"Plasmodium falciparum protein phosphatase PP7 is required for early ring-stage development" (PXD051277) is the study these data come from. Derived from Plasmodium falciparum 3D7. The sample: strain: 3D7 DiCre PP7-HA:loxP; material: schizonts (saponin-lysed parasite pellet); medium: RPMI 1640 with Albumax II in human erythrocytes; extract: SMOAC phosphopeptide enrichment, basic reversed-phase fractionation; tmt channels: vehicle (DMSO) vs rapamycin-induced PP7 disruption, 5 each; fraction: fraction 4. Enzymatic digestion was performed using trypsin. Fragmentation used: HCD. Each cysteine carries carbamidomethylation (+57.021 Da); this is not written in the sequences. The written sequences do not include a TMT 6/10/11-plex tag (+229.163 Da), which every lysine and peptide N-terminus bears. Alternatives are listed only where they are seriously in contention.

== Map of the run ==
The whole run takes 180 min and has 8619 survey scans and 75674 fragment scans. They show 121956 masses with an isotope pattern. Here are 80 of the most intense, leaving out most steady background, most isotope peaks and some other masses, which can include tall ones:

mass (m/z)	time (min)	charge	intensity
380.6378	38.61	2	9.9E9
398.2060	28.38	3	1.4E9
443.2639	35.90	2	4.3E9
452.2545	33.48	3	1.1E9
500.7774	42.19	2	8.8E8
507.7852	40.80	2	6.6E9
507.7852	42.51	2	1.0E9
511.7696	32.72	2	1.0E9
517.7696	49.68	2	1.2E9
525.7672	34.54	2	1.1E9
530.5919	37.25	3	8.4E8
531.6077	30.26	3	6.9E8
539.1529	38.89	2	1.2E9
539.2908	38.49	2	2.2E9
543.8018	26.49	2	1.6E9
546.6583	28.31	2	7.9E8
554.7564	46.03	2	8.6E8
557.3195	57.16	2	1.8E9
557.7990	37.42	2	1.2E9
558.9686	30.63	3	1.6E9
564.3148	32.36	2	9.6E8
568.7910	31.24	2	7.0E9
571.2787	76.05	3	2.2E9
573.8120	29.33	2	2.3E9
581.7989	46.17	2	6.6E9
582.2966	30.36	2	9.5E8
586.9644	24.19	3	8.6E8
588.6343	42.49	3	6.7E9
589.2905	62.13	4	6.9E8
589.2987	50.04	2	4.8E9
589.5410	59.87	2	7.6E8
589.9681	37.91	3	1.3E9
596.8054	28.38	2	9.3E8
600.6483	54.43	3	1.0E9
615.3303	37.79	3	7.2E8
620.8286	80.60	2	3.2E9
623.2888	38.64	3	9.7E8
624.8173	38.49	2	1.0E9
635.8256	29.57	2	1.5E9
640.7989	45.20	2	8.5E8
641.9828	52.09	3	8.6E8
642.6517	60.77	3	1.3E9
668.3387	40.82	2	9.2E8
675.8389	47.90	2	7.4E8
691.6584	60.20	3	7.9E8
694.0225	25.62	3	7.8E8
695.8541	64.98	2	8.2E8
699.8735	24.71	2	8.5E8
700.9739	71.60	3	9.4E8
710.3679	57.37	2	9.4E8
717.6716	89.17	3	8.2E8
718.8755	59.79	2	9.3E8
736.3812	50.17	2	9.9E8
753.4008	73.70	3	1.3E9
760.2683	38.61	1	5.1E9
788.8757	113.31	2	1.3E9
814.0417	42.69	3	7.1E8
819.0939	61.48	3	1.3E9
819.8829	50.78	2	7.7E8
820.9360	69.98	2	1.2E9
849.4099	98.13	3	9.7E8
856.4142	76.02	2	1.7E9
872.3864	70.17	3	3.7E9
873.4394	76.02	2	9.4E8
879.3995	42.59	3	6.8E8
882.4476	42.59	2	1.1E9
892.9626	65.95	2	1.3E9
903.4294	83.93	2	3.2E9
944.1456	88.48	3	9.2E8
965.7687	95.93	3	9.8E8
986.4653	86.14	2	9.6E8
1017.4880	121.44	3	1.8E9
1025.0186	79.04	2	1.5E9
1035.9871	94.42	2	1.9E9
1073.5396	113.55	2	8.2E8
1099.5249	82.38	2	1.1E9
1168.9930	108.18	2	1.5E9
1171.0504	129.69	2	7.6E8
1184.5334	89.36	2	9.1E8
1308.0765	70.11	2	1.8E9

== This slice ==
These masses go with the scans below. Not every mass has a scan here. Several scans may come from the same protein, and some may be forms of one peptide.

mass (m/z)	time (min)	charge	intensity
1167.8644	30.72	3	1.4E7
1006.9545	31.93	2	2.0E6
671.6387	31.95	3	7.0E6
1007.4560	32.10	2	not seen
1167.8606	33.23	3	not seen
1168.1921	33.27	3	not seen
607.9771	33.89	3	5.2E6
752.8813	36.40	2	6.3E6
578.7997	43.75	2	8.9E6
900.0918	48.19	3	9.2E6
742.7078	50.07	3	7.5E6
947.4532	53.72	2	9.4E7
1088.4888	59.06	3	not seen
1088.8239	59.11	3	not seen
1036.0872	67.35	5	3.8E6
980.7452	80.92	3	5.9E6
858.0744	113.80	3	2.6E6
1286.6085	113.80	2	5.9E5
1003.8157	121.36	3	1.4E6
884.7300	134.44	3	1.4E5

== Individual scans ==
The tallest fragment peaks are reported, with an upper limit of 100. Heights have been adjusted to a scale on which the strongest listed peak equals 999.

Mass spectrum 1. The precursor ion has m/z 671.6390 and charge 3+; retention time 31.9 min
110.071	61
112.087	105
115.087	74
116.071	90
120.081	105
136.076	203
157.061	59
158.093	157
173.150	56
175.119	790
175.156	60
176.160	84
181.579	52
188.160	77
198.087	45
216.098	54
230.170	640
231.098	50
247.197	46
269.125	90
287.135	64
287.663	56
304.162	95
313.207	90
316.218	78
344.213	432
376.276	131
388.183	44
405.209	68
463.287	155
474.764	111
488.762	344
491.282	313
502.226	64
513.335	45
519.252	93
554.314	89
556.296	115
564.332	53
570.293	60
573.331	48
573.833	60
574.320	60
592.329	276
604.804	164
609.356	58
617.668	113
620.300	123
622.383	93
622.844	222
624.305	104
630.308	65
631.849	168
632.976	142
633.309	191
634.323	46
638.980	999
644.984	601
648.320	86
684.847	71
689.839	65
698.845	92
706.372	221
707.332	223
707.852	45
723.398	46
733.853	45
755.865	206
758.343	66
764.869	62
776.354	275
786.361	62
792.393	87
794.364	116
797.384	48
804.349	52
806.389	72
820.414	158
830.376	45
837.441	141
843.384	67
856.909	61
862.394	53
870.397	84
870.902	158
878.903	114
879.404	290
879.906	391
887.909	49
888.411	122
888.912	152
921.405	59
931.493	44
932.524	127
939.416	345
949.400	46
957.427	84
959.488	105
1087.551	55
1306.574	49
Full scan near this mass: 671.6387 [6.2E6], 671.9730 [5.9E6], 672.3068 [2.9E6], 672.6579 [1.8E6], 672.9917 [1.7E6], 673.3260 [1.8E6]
Matches: {"NFTNNRYS[Phospho]STNTER": "99%"}
Peak assignments: 638.980 (p-H3PO4 3+); 175.119 (y1); 230.170 (cleaved tag); 344.213 (b1); 939.416 (y8-H3PO4); 488.762 (b6 2+); 491.282 (b2); 592.329 (b3); 776.354 (y7-H3PO4); 707.332 (y6); 706.372 (b4); 755.865 (b11-H3PO4 2+); 136.076 (imm(Y)); 604.804 (b8-H3PO4 2+); 820.414 (b5); 158.093 (y1-NH3); 463.287 (a2); 620.300 (y5); 120.081 (imm(F)); 959.488 (b6-NH3); 112.087 (imm(R-NH3)); 304.162 (y2); 519.252 (y4); 698.845 (b10-H3PO4 2+); 648.320 (b9-H3PO4 2+); 316.218 (a1); 806.389 (b12-H3PO4 2+); 405.209 (y3); 287.135 (y2-NH3); 502.226 (y4-NH3); 786.361 (y13-H3PO4 2+); 574.320 (b3-H2O); 570.293 (b7 2+); 216.098 (int(TN)); 564.332 (a3); 231.098 (int(TE)); 1306.574 (b8); 198.087 (int(TN-H2O)); 388.183 (y3-NH3)

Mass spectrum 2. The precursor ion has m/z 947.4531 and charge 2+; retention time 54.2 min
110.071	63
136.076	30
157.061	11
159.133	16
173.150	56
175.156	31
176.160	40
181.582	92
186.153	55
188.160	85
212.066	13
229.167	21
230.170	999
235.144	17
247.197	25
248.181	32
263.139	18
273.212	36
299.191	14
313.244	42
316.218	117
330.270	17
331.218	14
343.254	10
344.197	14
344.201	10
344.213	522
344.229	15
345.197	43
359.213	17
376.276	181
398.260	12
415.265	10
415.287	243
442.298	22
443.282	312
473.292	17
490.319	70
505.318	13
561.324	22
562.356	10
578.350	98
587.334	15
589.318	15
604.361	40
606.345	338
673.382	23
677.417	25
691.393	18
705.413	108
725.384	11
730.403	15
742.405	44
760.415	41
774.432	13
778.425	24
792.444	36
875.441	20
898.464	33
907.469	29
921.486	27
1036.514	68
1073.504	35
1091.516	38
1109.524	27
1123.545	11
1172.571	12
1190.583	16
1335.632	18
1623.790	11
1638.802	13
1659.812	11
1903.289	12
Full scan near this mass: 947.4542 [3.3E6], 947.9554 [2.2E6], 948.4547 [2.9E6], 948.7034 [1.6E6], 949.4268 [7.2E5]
Matches: {"NVYVSEDSS[Phospho]NNK": "65%", "NVYVSEDS[Phospho]SNNK": "30%"}
Positional isomers that this scan does not fully resolve.
Peak assignments (top candidate): 230.170 (cleaved tag); 344.213 (b1); 606.345 (b3); 443.282 (b2); 415.287 (a2); 376.276 (y1); 316.218 (a1); 705.413 (b4); 578.350 (a3); 490.319 (y2); 1036.514 (b7); 760.415 (y5-H3PO4); 604.361 (y3); 1091.516 (y8-H3PO4); 792.444 (b5); 898.464 (p-H3PO4 2+); 136.076 (imm(Y)); 921.486 (b6); 677.417 (a4); 673.382 (y4-H3PO4); 875.441 (y6-H3PO4); 263.139 (int(VY)); 473.292 (y2-NH3); 235.144 (int(VY-CO)); 1190.583 (y9-H3PO4); 587.334 (y3-NH3); 589.318 (b3-NH3); 774.432 (b5-H2O); 1123.545 (b8)

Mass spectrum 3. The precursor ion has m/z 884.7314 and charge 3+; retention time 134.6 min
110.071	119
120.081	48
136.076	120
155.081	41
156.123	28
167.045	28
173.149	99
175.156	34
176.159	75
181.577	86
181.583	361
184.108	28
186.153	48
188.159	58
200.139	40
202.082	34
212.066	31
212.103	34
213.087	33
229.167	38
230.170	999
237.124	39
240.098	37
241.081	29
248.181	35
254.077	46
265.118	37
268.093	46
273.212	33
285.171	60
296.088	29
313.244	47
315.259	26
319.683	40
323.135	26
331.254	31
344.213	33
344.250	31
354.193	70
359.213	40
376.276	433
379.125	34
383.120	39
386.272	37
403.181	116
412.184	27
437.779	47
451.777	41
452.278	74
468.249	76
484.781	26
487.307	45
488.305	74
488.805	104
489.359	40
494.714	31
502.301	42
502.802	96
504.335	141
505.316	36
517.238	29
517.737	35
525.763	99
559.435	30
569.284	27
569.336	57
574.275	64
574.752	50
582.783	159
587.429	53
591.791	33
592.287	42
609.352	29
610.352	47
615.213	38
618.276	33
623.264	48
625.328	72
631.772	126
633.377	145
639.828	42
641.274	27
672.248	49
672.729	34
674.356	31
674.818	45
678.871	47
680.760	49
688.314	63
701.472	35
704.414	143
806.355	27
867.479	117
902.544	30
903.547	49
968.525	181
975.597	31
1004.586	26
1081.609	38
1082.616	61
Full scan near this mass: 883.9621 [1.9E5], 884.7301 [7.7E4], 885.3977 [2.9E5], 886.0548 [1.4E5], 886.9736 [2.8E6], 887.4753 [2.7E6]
Matches: {"RNS[Phospho]S[Phospho]S[Phospho]LDDNLITYAEQK": "95%"}
Peak assignments: 230.170 (cleaved tag); 376.276 (y1); 968.525 (y6); 633.377 (y3); 704.414 (y4); 504.335 (y2); 136.076 (imm(Y)); 867.479 (y5); 285.171 (b3-H3PO4 2+); 569.336 (b3-H3PO4); 680.760 (b9-H3PO4 2+); 487.307 (y2-NH3); 615.213 (b7 2+); 1081.609 (y7); 386.272 (b1); 672.729 (b8 2+)

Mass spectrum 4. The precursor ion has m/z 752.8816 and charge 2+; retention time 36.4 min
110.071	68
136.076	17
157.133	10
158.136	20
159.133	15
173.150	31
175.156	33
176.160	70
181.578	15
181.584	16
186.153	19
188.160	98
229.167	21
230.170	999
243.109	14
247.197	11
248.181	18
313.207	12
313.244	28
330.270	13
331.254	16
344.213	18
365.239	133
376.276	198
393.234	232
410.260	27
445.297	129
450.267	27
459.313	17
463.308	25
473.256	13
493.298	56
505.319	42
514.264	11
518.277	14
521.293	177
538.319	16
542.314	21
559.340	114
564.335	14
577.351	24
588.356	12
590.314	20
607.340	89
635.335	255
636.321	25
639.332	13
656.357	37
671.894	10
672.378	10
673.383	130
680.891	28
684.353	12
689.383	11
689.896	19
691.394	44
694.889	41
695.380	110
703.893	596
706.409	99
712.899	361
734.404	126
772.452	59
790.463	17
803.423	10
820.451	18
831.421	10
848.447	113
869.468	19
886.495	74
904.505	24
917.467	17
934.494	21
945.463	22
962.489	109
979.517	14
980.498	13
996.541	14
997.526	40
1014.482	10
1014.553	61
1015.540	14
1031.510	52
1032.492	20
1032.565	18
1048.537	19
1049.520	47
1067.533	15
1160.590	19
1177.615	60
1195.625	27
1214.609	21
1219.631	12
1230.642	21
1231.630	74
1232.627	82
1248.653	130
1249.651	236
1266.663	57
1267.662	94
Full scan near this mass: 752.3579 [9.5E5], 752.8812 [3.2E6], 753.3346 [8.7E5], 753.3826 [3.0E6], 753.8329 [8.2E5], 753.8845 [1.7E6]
Matches: {"YQNVNNS[Phospho]K": "99%"}
Peak assignments: 230.170 (cleaved tag); 703.893 (p-H3PO4 2+); 635.335 (b3); 393.234 (b1); 376.276 (y1); 521.293 (b2); 365.239 (a1); 673.383 (y4-H3PO4); 445.297 (y2-H3PO4); 734.404 (b4); 559.340 (y3-H3PO4); 848.447 (b5); 962.489 (b6); 706.409 (a4); 607.340 (a3); 886.495 (y6-H3PO4); 1014.553 (y7-H3PO4); 772.452 (y5-H3PO4); 493.298 (a2); 1031.510 (b7-H3PO4); 945.463 (b6-NH3); 934.494 (a6); 820.451 (a5); 136.076 (imm(Y)); 243.109 (int(QN)); 831.421 (b5-NH3)

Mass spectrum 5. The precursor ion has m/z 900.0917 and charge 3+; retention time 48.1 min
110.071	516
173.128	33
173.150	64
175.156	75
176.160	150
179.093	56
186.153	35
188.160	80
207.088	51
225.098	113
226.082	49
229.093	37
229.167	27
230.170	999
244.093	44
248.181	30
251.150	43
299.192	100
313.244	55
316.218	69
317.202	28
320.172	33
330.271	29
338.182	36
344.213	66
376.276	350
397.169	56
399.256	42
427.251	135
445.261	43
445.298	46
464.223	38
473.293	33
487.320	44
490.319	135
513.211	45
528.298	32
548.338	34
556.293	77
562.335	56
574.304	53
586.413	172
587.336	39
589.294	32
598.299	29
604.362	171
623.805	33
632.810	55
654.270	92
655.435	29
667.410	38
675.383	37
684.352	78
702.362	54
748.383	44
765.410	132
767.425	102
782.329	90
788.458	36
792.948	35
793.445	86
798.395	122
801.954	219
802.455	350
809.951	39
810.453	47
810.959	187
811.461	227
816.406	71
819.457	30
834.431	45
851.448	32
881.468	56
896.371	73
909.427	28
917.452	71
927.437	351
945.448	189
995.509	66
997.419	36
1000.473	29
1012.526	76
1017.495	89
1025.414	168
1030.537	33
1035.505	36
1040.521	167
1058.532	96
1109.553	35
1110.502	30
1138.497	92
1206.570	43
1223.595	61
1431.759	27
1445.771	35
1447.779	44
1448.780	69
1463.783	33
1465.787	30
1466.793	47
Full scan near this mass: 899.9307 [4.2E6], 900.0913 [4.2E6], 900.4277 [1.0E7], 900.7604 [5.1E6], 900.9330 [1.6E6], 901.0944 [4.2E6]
Matches: {"S[Phospho]QEQNEIHSINNNNYNNK": "99%"}
Peak assignments: 230.170 (cleaved tag); 110.071 (imm(H)); 927.437 (b6-H3PO4); 376.276 (y1); 604.362 (y3); 1025.414 (b6); 1040.521 (b7-H3PO4); 490.319 (y2); 427.251 (b2-H3PO4); 798.395 (b5-H3PO4); 767.425 (y4); 1138.497 (b7); 654.270 (b3); 782.329 (b4); 684.352 (b4-H3PO4); 556.293 (b3-H3PO4); 896.371 (b5); 995.509 (y6); 1223.595 (y8); 881.468 (y5); 397.169 (b1); 632.810 (b9-H3PO4 2+); 1206.570 (y8-NH3); 587.336 (y3-NH3); 997.419 (a6); 338.182 (int(IHS)); 1109.553 (y7); 320.172 (int(IHS-H2O)); 473.293 (y2-NH3); 589.294 (b8-H3PO4 2+); 1110.502 (a7)

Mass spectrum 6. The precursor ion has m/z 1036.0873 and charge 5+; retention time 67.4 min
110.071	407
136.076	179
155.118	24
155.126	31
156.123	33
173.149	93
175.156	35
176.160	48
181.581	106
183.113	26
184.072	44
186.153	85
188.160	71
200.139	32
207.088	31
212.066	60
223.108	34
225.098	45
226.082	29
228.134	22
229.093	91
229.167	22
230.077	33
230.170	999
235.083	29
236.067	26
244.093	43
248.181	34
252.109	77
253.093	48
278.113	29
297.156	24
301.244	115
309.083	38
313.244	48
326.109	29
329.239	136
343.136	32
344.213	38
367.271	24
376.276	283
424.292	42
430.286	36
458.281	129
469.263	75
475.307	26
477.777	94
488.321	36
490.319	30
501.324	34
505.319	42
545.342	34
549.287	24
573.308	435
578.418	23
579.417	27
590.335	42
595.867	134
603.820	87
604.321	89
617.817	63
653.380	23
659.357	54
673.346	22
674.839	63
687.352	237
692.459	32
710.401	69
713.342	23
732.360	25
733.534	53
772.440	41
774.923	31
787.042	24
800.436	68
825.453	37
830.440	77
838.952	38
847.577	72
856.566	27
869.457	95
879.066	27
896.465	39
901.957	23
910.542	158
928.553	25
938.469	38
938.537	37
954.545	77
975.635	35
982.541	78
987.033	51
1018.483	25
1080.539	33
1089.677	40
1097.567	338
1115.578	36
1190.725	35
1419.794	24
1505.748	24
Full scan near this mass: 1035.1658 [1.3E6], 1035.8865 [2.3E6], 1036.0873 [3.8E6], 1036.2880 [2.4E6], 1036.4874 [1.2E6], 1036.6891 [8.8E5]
Matches: {"VEDNIS[Phospho]LDHNNNNNNNRVSYEYNNNLDQENDTNQNKK isolated at M+2": "99%"}
Peak assignments: 230.170 (cleaved tag); 573.308 (b3); 110.071 (imm(H)); 1097.567 (b8-H3PO4); 376.276 (y1); 687.352 (b4); 136.076 (imm(Y)); 329.239 (b1); 595.867 (y6 2+); 458.281 (b2); 301.244 (a1); 869.457 (b6-H3PO4); 229.093 (int(NN)); 982.541 (b7-H3PO4); 830.440 (y10-NH3 2+); 252.109 (int(HN)); 847.577 (y3); 710.401 (y8 2+); 800.436 (b5); 674.839 (b10-H3PO4 2+); 617.817 (b9-H3PO4 2+); 659.357 (a4); 733.534 (y2); 253.093 (int(DH)); 225.098 (int(DH-CO)); 244.093 (int(DQ)); 424.292 (y3 2+); 772.440 (a5); 1089.677 (y5); 896.465 (y11 2+); 838.952 (y10 2+); 488.321 (y4 2+); 430.286 (a2); 975.635 (y4); 1190.725 (y6); 545.342 (y5 2+); 230.077 (int(DN)); 343.136 (int(NNN)); 200.139 (int(NI-CO)); 774.923 (y9 2+); 278.113 (int(YN)); 1419.794 (y8); 367.271 (y2 2+); 653.380 (y7 2+); 228.134 (int(NI))

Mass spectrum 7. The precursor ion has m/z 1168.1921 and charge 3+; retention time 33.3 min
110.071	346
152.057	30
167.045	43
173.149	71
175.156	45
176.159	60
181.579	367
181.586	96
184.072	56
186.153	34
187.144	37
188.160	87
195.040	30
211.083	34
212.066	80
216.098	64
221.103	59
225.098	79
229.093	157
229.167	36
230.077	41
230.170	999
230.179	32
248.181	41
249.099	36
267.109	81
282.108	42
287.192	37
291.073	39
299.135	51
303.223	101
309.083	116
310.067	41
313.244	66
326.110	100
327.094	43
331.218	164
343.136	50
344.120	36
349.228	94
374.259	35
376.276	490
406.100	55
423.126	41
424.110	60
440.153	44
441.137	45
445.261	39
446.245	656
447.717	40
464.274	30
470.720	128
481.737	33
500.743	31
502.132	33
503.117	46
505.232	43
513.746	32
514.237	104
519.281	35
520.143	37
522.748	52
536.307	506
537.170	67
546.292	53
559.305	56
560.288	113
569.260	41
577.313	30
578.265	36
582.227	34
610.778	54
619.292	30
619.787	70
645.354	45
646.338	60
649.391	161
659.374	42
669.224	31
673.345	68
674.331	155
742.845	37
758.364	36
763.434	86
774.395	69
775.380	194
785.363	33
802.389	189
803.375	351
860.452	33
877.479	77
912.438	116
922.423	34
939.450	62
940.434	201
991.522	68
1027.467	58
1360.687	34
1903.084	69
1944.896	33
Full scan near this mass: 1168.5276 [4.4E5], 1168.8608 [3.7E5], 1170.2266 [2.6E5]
Matches: {"TN[Deamidated]NNEHSQTLDNNNNNDNNNNNNICK": "55%", "TNNN[Deamidated]EHSQTLDNNNNNDNNNNNNICK": "25%", "TNN[Deamidated]NEHSQTLDNNNNNDNNNNNNICK": "20%"}
Positional isomers that this scan does not fully resolve.
Peak assignments (top candidate): 230.170 (cleaved tag); 446.245 (b2); 536.307 (y2); 376.276 (y1); 803.375 (b5); 110.071 (imm(H)); 940.434 (b6); 775.380 (a5); 331.218 (b1); 649.391 (y3); 229.093 (int(NN)); 674.331 (b4); 470.720 (b6 2+); 912.438 (a6); 560.288 (b3); 514.237 (b7 2+); 303.223 (a1); 763.434 (y4); 267.109 (int(EH)); 225.098 (int(HS)); 877.479 (y5); 619.787 (b9-H2O 2+); 991.522 (y6); 216.098 (int(SQ)); 646.338 (a4); 1027.467 (b7); 343.136 (int(NNN)); 505.232 (b7-H2O 2+); 230.077 (int(N[Deamidated]N)); 569.260 (b8-H2O 2+); 742.845 (b11 2+); 578.265 (b8 2+); 249.099 (int(EH-H2O)); 344.120 (int(N[Deamidated]NN)); 519.281 (y2-NH3); 922.423 (b6-H2O); 860.452 (y5-NH3); 785.363 (b5-H2O)

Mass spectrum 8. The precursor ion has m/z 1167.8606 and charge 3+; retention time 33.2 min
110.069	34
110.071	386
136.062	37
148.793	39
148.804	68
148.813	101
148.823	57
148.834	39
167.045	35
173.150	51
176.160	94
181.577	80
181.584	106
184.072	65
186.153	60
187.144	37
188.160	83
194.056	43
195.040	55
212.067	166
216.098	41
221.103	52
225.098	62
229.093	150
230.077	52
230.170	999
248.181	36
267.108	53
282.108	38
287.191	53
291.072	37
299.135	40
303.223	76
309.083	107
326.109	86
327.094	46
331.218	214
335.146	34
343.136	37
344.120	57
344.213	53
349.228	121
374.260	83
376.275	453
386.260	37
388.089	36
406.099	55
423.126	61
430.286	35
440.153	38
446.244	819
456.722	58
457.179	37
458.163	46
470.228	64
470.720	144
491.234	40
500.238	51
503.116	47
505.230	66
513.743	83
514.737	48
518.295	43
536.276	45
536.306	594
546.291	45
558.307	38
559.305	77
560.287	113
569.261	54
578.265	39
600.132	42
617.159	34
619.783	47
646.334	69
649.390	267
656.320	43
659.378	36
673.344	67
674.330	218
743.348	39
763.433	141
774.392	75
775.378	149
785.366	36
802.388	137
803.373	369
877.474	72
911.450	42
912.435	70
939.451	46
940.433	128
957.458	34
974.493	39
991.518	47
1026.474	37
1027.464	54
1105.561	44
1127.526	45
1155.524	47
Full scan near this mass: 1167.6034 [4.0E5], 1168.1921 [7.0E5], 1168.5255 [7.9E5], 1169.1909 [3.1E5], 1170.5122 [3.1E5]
Matches: {"TNNNEHSQTLDNNNNNDNNNNNNICK": "99%"}
Peak assignments: 230.170 (cleaved tag); 536.306 (y2); 376.275 (y1); 110.071 (imm(H)); 649.390 (y3); 331.218 (b1); 763.433 (y4); 802.388 (b5); 513.743 (b7 2+); 559.305 (b3); 303.223 (a1); 774.392 (a5); 877.474 (y5); 673.344 (b4); 505.230 (b7-NH3 2+); 470.228 (b6 2+); 344.120 (int(DNN)); 1027.464 (b16 2+); 569.261 (b8-NH3 2+); 619.783 (b9-NH3 2+); 991.518 (y6); 939.451 (b6); 458.163 (int(DNNN)); 1105.561 (y7); 518.295 (y2-H2O); 656.320 (b4-NH3); 911.450 (a6); 974.493 (y6-NH3); 457.179 (int(NNNN)); 343.136 (int(NNN)); 1026.474 (b7); 785.366 (b5-NH3)

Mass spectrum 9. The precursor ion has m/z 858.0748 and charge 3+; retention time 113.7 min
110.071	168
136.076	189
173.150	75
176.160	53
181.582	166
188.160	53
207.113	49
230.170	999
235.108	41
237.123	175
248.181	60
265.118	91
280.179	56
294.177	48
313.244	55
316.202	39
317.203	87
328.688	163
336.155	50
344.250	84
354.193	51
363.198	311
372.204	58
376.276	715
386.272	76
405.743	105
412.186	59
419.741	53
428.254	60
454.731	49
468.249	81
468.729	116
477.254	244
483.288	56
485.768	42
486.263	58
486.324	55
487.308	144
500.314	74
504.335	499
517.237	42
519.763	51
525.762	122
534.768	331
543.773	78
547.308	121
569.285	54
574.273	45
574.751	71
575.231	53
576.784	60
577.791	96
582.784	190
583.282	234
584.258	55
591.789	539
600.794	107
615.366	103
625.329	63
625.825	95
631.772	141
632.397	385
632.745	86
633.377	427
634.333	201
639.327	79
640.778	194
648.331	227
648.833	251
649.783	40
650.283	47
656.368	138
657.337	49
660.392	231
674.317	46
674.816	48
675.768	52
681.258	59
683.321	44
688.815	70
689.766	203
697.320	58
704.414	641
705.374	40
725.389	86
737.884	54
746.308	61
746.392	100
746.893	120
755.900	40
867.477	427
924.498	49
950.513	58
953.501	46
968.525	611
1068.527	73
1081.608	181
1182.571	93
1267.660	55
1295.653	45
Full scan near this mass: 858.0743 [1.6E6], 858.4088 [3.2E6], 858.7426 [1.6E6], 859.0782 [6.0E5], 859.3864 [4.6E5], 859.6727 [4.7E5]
Against scan 3, the neutral mass is about 79.97 Da lighter. Shared peaks include scan 3's b1, y1, y2, y3, y4, y5, y6 and y7. Shifted by that mass, divided by the ion's charge: that scan's b7 2+ to 575.231, b8 2+ to 632.745.
Matches: {"RNSS[Phospho]S[Phospho]LDDNLITYAEQK": "90%", "RNS[Phospho]SS[Phospho]LDDNLITYAEQK": "5%"}
Positional isomers that this scan does not fully resolve.
Peak assignments (top candidate): 230.170 (cleaved tag); 376.276 (y1); 704.414 (y4); 968.525 (y6); 504.335 (y2); 867.477 (y5); 633.377 (y3); 689.766 (b9 2+); 640.778 (b9-H3PO4 2+); 136.076 (imm(Y)); 1081.608 (y7); 328.688 (b4-H3PO4 2+); 487.308 (y2-NH3); 656.368 (b4-H3PO4); 468.729 (b6-H3PO4 2+); 615.366 (y3-H2O); 632.745 (b8 2+); 386.272 (b1); 500.314 (b2); 746.308 (b10 2+); 412.186 (b5-H3PO4 2+); 681.258 (b9-NH3 2+); 697.320 (b10-H3PO4 2+); 950.513 (y6-H2O); 483.288 (b2-NH3); 486.324 (y2-H2O); 575.231 (b7 2+); 336.155 (int(TYA)); 294.177 (b3 2+)

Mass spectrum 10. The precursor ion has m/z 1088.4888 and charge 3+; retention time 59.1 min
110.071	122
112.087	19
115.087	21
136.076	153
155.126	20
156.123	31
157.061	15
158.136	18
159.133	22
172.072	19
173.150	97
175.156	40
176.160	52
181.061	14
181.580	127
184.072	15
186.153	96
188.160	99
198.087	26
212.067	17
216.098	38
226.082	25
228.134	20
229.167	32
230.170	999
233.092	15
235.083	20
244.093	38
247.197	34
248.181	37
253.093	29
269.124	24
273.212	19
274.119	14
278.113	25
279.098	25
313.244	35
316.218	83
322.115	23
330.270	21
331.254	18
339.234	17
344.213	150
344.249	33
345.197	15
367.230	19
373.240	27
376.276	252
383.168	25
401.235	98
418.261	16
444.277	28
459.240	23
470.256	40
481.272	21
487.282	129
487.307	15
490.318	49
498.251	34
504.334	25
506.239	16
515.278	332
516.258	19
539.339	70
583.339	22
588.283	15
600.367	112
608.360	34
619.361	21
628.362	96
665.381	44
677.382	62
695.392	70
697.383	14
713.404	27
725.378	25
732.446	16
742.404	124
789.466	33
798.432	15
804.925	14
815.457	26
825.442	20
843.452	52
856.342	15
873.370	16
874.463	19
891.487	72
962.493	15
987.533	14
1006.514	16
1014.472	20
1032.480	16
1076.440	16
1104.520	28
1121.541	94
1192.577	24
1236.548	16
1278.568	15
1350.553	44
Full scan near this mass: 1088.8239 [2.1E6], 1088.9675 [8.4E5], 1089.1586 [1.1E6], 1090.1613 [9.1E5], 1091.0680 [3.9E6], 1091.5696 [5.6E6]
Matches: {"NGNINTYDAY[Phospho]NERENTQEDSSYK": "30%", "NGNINTYDAYNERENTQEDSS[Phospho]YK": "25%", "NGNINTYDAYNERENT[Phospho]QEDSSYK": "25%", "NGNINTYDAYNERENTQEDS[Phospho]SYK": "15%"}
Positional isomers that this scan does not fully resolve.
Peak assignments (top candidate): 230.170 (cleaved tag); 515.278 (b3); 376.276 (y1); 136.076 (imm(Y)); 344.213 (b1); 487.282 (a3); 742.404 (b5); 600.367 (a4); 401.235 (b2); 628.362 (b4); 1121.541 (b8); 316.218 (a1); 539.339 (y2); 695.392 (y4-H2O); 843.452 (b6); 608.360 (y3-H2O); 498.251 (b3-NH3); 1104.520 (b8-NH3); 373.240 (a2); 713.404 (y4); 815.457 (a6); 725.378 (b5-NH3); 1192.577 (b9); 825.442 (b6-H2O); 112.087 (imm(R-NH3)); 1006.514 (b7)

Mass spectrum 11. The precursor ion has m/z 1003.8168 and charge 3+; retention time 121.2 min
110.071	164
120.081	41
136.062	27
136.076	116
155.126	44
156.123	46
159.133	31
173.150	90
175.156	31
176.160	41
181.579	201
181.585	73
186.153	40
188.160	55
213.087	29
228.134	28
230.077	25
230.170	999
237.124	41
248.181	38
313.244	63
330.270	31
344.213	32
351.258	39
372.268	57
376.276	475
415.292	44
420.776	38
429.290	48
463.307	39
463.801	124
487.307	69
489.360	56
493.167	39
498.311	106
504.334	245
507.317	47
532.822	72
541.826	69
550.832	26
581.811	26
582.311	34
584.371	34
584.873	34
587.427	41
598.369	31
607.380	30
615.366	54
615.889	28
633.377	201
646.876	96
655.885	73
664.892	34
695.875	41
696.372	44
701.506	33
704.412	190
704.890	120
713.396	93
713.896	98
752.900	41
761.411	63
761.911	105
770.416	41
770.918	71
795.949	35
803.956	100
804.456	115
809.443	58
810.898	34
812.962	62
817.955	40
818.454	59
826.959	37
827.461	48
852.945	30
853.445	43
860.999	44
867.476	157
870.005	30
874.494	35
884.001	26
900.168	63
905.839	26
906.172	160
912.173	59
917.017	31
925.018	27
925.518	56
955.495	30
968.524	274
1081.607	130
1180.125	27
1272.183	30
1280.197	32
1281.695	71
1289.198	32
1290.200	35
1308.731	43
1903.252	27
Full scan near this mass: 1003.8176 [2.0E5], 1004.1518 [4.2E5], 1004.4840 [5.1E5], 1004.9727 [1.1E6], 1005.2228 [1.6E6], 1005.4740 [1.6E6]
Against scan 3, this peptide measures about 357.26 Da heavier. The peaks in common include scan 3's y1, y2, y3, y4, y5, y6 and y7.
Matches: {"KRNS[Phospho]S[Phospho]S[Phospho]LDDNLITYAEQK": "75%"}
Peak assignments: 230.170 (cleaved tag); 376.276 (y1); 968.524 (y6); 504.334 (y2); 633.377 (y3); 704.412 (y4); 867.476 (y5); 1081.607 (y7); 463.801 (b4-H3PO4 2+); 136.076 (imm(Y)); 487.307 (y2-NH3); 372.268 (b2 2+); 615.366 (y3-H2O); 429.290 (b3 2+); 1308.731 (y9); 587.427 (b1); 420.776 (b3-NH3 2+)

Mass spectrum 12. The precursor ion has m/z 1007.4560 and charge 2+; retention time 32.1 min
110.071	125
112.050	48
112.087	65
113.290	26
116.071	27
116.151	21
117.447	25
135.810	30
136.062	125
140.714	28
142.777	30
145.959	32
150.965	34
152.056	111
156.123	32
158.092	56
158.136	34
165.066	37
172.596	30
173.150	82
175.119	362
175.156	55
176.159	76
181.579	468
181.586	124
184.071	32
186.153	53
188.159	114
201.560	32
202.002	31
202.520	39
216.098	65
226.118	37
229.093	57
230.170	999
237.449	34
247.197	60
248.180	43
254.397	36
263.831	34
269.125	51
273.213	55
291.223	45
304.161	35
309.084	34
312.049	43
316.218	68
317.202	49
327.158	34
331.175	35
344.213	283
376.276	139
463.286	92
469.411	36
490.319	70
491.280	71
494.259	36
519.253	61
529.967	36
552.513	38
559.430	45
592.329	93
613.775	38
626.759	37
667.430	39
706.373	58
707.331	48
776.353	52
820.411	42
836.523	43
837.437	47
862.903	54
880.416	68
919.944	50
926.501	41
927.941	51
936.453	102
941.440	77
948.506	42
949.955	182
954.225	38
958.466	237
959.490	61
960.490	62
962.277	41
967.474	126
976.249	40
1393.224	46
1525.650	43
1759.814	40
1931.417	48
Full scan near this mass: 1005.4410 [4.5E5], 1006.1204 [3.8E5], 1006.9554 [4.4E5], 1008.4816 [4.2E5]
Matches: {"NFTNNRYS[Phospho]STNTER isolated at M+1": "85%"}
Peak assignments: 230.170 (cleaved tag); 175.119 (y1); 344.213 (b1); 592.329 (b3); 463.286 (a2); 491.280 (b2); 316.218 (a1); 112.087 (imm(R-NH3)); 960.490 (b6-NH3 13C); 519.253 (y4); 959.490 (b6-NH3); 706.373 (b4); 158.092 (y1-NH3); 776.353 (y7-H3PO4); 707.331 (y6); 820.411 (b5); 304.161 (y2)

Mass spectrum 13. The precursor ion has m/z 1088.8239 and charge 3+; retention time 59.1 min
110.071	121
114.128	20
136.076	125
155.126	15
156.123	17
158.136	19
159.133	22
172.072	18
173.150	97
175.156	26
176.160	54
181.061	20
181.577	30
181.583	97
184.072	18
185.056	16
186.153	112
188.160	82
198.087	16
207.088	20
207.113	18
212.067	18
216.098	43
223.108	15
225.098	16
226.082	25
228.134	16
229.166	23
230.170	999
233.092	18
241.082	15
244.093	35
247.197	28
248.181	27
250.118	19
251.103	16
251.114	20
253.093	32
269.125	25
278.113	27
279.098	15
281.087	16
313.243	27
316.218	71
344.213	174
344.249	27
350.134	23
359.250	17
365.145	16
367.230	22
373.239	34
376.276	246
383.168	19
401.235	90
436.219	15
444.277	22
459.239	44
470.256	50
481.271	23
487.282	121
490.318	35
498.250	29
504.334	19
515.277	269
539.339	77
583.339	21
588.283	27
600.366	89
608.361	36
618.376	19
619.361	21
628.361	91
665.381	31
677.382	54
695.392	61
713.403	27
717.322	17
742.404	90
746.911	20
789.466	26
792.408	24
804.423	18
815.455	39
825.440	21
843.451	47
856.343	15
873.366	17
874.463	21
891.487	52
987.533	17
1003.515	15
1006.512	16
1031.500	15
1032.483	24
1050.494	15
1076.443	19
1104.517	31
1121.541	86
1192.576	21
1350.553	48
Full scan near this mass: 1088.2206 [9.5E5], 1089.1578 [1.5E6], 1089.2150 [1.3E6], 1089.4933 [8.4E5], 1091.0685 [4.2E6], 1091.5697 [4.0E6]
Matches: {"NGNINTYDAYNERENT[Phospho]QEDSSYK isolated at M+1": "30%", "NGNINTYDAY[Phospho]NERENTQEDSSYK isolated at M+1": "25%", "NGNINTYDAYNERENTQEDSS[Phospho]YK isolated at M+1": "25%", "NGNINTYDAYNERENTQEDS[Phospho]SYK isolated at M+1": "15%"}
Positional isomers that this scan does not fully resolve.
Peak assignments (top candidate): 230.170 (cleaved tag); 515.277 (b3); 376.276 (y1); 344.213 (b1); 136.076 (imm(Y)); 487.282 (a3); 628.361 (b4); 742.404 (b5); 401.235 (b2); 600.366 (a4); 1121.541 (b8); 539.339 (y2); 316.218 (a1); 695.392 (y4-H2O); 843.451 (b6); 815.455 (a6); 608.361 (y3-H2O); 373.239 (a2); 1104.517 (b8-NH3); 498.250 (b3-NH3); 713.403 (y4); 350.134 (int(YDA)); 1192.576 (b9); 825.440 (b6-H2O); 359.250 (y1-NH3); 1006.512 (b7)

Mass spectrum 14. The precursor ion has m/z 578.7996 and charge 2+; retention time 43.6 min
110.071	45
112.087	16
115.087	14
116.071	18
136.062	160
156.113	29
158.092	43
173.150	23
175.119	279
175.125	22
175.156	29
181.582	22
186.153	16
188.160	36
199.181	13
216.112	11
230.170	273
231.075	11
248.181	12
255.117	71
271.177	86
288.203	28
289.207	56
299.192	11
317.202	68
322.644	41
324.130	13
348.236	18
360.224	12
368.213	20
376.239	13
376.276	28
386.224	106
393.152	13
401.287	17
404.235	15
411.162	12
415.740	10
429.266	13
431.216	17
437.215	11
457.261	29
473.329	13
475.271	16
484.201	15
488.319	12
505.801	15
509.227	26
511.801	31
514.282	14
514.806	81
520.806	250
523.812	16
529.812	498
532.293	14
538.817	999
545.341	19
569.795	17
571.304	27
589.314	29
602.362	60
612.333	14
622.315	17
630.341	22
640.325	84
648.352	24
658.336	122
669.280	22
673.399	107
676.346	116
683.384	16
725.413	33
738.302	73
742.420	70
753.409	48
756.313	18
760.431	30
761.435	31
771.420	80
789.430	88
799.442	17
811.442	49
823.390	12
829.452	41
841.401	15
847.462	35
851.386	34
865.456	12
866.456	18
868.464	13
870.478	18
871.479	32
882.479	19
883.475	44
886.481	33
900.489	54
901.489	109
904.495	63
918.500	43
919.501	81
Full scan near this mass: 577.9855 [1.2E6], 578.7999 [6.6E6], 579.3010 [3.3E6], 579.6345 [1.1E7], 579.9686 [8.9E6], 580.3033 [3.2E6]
Matches: {"SS[Phospho]AGGSIIR": "85%", "S[Phospho]SAGGSIIR": "15%"}
Positional isomers that this scan does not fully resolve.
Peak assignments (top candidate): 529.812 (p-H3PO4 2+); 175.119 (y1); 230.170 (cleaved tag); 658.336 (b6-H3PO4); 673.399 (y7); 386.224 (b2-H3PO4); 271.177 (y2-NH3); 771.420 (b7-H3PO4); 738.302 (b6-H2O); 742.420 (y8-H3PO4); 317.202 (b1); 602.362 (y6); 289.207 (a1); 158.092 (y1-NH3); 851.386 (b7-H2O); 457.261 (b3-H3PO4); 288.203 (y2); 571.304 (b5-H3PO4); 669.280 (b5); 545.341 (y5); 756.313 (b6); 569.795 (p-H2O 2+); 401.287 (y3); 112.087 (imm(R-NH3)); 484.201 (b2); 514.282 (b4-H3PO4); 488.319 (y4)

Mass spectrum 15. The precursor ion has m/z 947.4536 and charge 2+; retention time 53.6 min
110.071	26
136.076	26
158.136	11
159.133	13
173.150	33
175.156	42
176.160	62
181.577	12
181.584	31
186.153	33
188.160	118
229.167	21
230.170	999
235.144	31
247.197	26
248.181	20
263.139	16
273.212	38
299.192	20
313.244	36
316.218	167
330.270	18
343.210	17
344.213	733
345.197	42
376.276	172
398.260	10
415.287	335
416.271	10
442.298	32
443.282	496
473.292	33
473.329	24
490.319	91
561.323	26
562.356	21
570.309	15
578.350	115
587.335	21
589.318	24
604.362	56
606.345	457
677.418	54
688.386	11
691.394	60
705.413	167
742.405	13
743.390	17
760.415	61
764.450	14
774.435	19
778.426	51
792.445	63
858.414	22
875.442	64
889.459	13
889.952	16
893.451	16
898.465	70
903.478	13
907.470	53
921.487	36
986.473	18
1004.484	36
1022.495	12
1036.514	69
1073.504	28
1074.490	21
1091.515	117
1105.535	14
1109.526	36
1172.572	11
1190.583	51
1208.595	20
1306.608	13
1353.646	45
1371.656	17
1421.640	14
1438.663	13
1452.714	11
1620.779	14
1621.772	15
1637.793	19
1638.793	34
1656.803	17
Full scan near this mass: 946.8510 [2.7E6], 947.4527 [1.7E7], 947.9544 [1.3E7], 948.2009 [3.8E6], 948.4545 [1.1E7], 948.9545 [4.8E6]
Matches: {"NVYVSEDS[Phospho]SNNK": "95%", "NVYVS[Phospho]EDSSNNK": "5%"}
Positional isomers that this scan does not fully resolve.
Peak assignments (top candidate): 230.170 (cleaved tag); 344.213 (b1); 443.282 (b2); 606.345 (b3); 415.287 (a2); 376.276 (y1); 316.218 (a1); 705.413 (b4); 1091.515 (y8-H3PO4); 578.350 (a3); 490.319 (y2); 898.465 (p-H3PO4 2+); 1036.514 (b7); 875.442 (y6-H3PO4); 792.445 (b5); 760.415 (y5-H3PO4); 691.394 (y4); 604.362 (y3); 677.418 (a4); 1190.583 (y9-H3PO4); 1353.646 (y10-H3PO4); 1004.484 (y7-H3PO4); 921.487 (b6); 473.292 (y2-NH3); 235.144 (int(VY-CO)); 136.076 (imm(Y)); 589.318 (b3-NH3); 587.335 (y3-NH3); 774.435 (b5-H2O); 263.139 (int(VY)); 1105.535 (b8-H3PO4); 764.450 (a5); 1306.608 (b10-H3PO4); 903.478 (b6-H2O); 688.386 (b4-NH3); 1452.714 (y11-H3PO4)

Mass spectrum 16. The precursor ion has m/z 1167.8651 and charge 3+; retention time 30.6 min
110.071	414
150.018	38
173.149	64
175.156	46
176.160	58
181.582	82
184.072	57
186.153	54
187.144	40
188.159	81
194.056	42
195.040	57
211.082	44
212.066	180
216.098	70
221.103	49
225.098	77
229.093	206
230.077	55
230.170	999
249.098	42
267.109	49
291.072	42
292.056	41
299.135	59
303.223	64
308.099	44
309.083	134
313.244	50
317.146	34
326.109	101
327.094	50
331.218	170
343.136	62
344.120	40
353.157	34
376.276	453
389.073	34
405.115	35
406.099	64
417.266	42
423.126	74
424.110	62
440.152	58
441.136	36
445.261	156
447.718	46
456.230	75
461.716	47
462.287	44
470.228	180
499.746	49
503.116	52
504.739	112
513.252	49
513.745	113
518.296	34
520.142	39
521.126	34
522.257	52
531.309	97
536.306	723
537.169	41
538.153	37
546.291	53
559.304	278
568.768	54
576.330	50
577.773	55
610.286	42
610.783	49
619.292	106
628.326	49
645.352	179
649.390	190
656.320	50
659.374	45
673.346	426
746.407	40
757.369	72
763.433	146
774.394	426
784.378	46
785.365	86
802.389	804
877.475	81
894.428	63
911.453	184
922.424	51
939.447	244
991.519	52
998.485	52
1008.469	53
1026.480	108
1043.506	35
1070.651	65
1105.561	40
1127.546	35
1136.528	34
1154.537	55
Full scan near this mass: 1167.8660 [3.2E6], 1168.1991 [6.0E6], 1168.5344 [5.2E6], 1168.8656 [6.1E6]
The same precursor as scan 8, but 3 min earlier. Shared peaks include scan 8's b7 2+, y1, y2, y3, y4, y5, y6 and y7.
Matches: {"TNNNEHSQTLDNNNNNDNNNNNNICK": "99%"}
Peak assignments: 230.170 (cleaved tag); 802.389 (b5); 536.306 (y2); 376.276 (y1); 673.346 (b4); 774.394 (a5); 110.071 (imm(H)); 559.304 (b3); 939.447 (b6); 229.093 (int(NN)); 649.390 (y3); 911.453 (a6); 470.228 (b6 2+); 645.352 (a4); 331.218 (b1); 445.261 (b2); 763.433 (y4); 513.745 (b7 2+); 504.739 (b7-H2O 2+); 1026.480 (b7); 619.292 (b9-H2O 2+); 531.309 (a3); 785.365 (b5-NH3); 877.475 (y5); 225.098 (int(HS)); 216.098 (int(SQ)); 303.223 (a1); 343.136 (int(NNN)); 299.135 (int(SQT-H2O)); 230.077 (int(DN)); 577.773 (b8 2+); 1154.537 (b8); 568.768 (b8-H2O 2+); 1008.469 (b7-H2O); 998.485 (a7); 991.519 (y6); 922.424 (b6-NH3); 656.320 (b4-NH3); 267.109 (int(EH)); 461.716 (b6-NH3 2+); 784.378 (b5-H2O); 417.266 (a2); 249.098 (int(EH-H2O)); 344.120 (int(DNN)); 1105.561 (y7); 746.407 (y4-NH3); 518.296 (y2-H2O); 353.157 (int(HSQ)); 317.146 (int(SQT)); 1136.528 (b8-H2O)

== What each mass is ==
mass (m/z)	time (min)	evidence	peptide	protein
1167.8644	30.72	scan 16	TNNNEHSQTLDNNNNNDNNNNNNICK	GCalpha
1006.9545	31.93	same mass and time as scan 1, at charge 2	NFTNNRYS[Phospho]STNTER	GCalpha
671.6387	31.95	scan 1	NFTNNRYS[Phospho]STNTER	GCalpha
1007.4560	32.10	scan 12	NFTNNRYS[Phospho]STNTER isolated at M+1	GCalpha
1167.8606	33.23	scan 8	TNNNEHSQTLDNNNNNDNNNNNNICK	GCalpha
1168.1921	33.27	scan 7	TN[Deamidated]NNEHSQTLDNNNNNDNNNNNNICK (site uncertain)	GCalpha
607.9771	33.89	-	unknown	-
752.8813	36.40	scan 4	YQNVNNS[Phospho]K	GCalpha
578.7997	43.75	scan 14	SS[Phospho]AGGSIIR (site uncertain)	GCalpha
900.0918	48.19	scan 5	S[Phospho]QEQNEIHSINNNNYNNK	GCalpha
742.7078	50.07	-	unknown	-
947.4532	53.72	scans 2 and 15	NVYVSEDS[Phospho]SNNK (site uncertain)	GCalpha
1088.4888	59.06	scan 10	NGNINTYDAY[Phospho]NERENTQEDSSYK (site uncertain)	Uncharacterized protein (Q8IJQ9)
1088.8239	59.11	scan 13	NGNINTYDAYNERENT[Phospho]QEDSSYK isolated at M+1 (site uncertain)	Uncharacterized protein (Q8IJQ9)
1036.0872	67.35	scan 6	VEDNIS[Phospho]LDHNNNNNNNRVSYEYNNNLDQENDTNQNKK isolated at M+2	Uncharacterized protein (Q8IJQ9)
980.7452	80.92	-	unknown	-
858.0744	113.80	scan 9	RNSS[Phospho]S[Phospho]LDDNLITYAEQK (site uncertain)	Uncharacterized protein (Q8IJQ9)
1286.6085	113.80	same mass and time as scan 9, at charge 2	RNSS[Phospho]S[Phospho]LDDNLITYAEQK (site uncertain)	Uncharacterized protein (Q8IJQ9)
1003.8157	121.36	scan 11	KRNS[Phospho]S[Phospho]S[Phospho]LDDNLITYAEQK (uncertain)	Uncharacterized protein (Q8IJQ9), if the peptide is right
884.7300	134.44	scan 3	RNS[Phospho]S[Phospho]S[Phospho]LDDNLITYAEQK	Uncharacterized protein (Q8IJQ9)

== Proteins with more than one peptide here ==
- Scans 1, 2, 4, 5, 7, 8, 12, 14, 15 and 16: 6 peptides of Guanylate cyclase alpha (GCalpha, Q8IHY1). These scans cover residues 465-478, 520-528, 548-573, 576-595 and 605-622 of its 4226 residues.
- Scans 3, 6, 9, 10 and 13: 3 peptides of Uncharacterized protein (PF3D7_1013600, Q8IJQ9). These scans cover residues 225-247, 1374-1410 and 2047-2063 of its 2238 residues. Scan 11 may belong here too.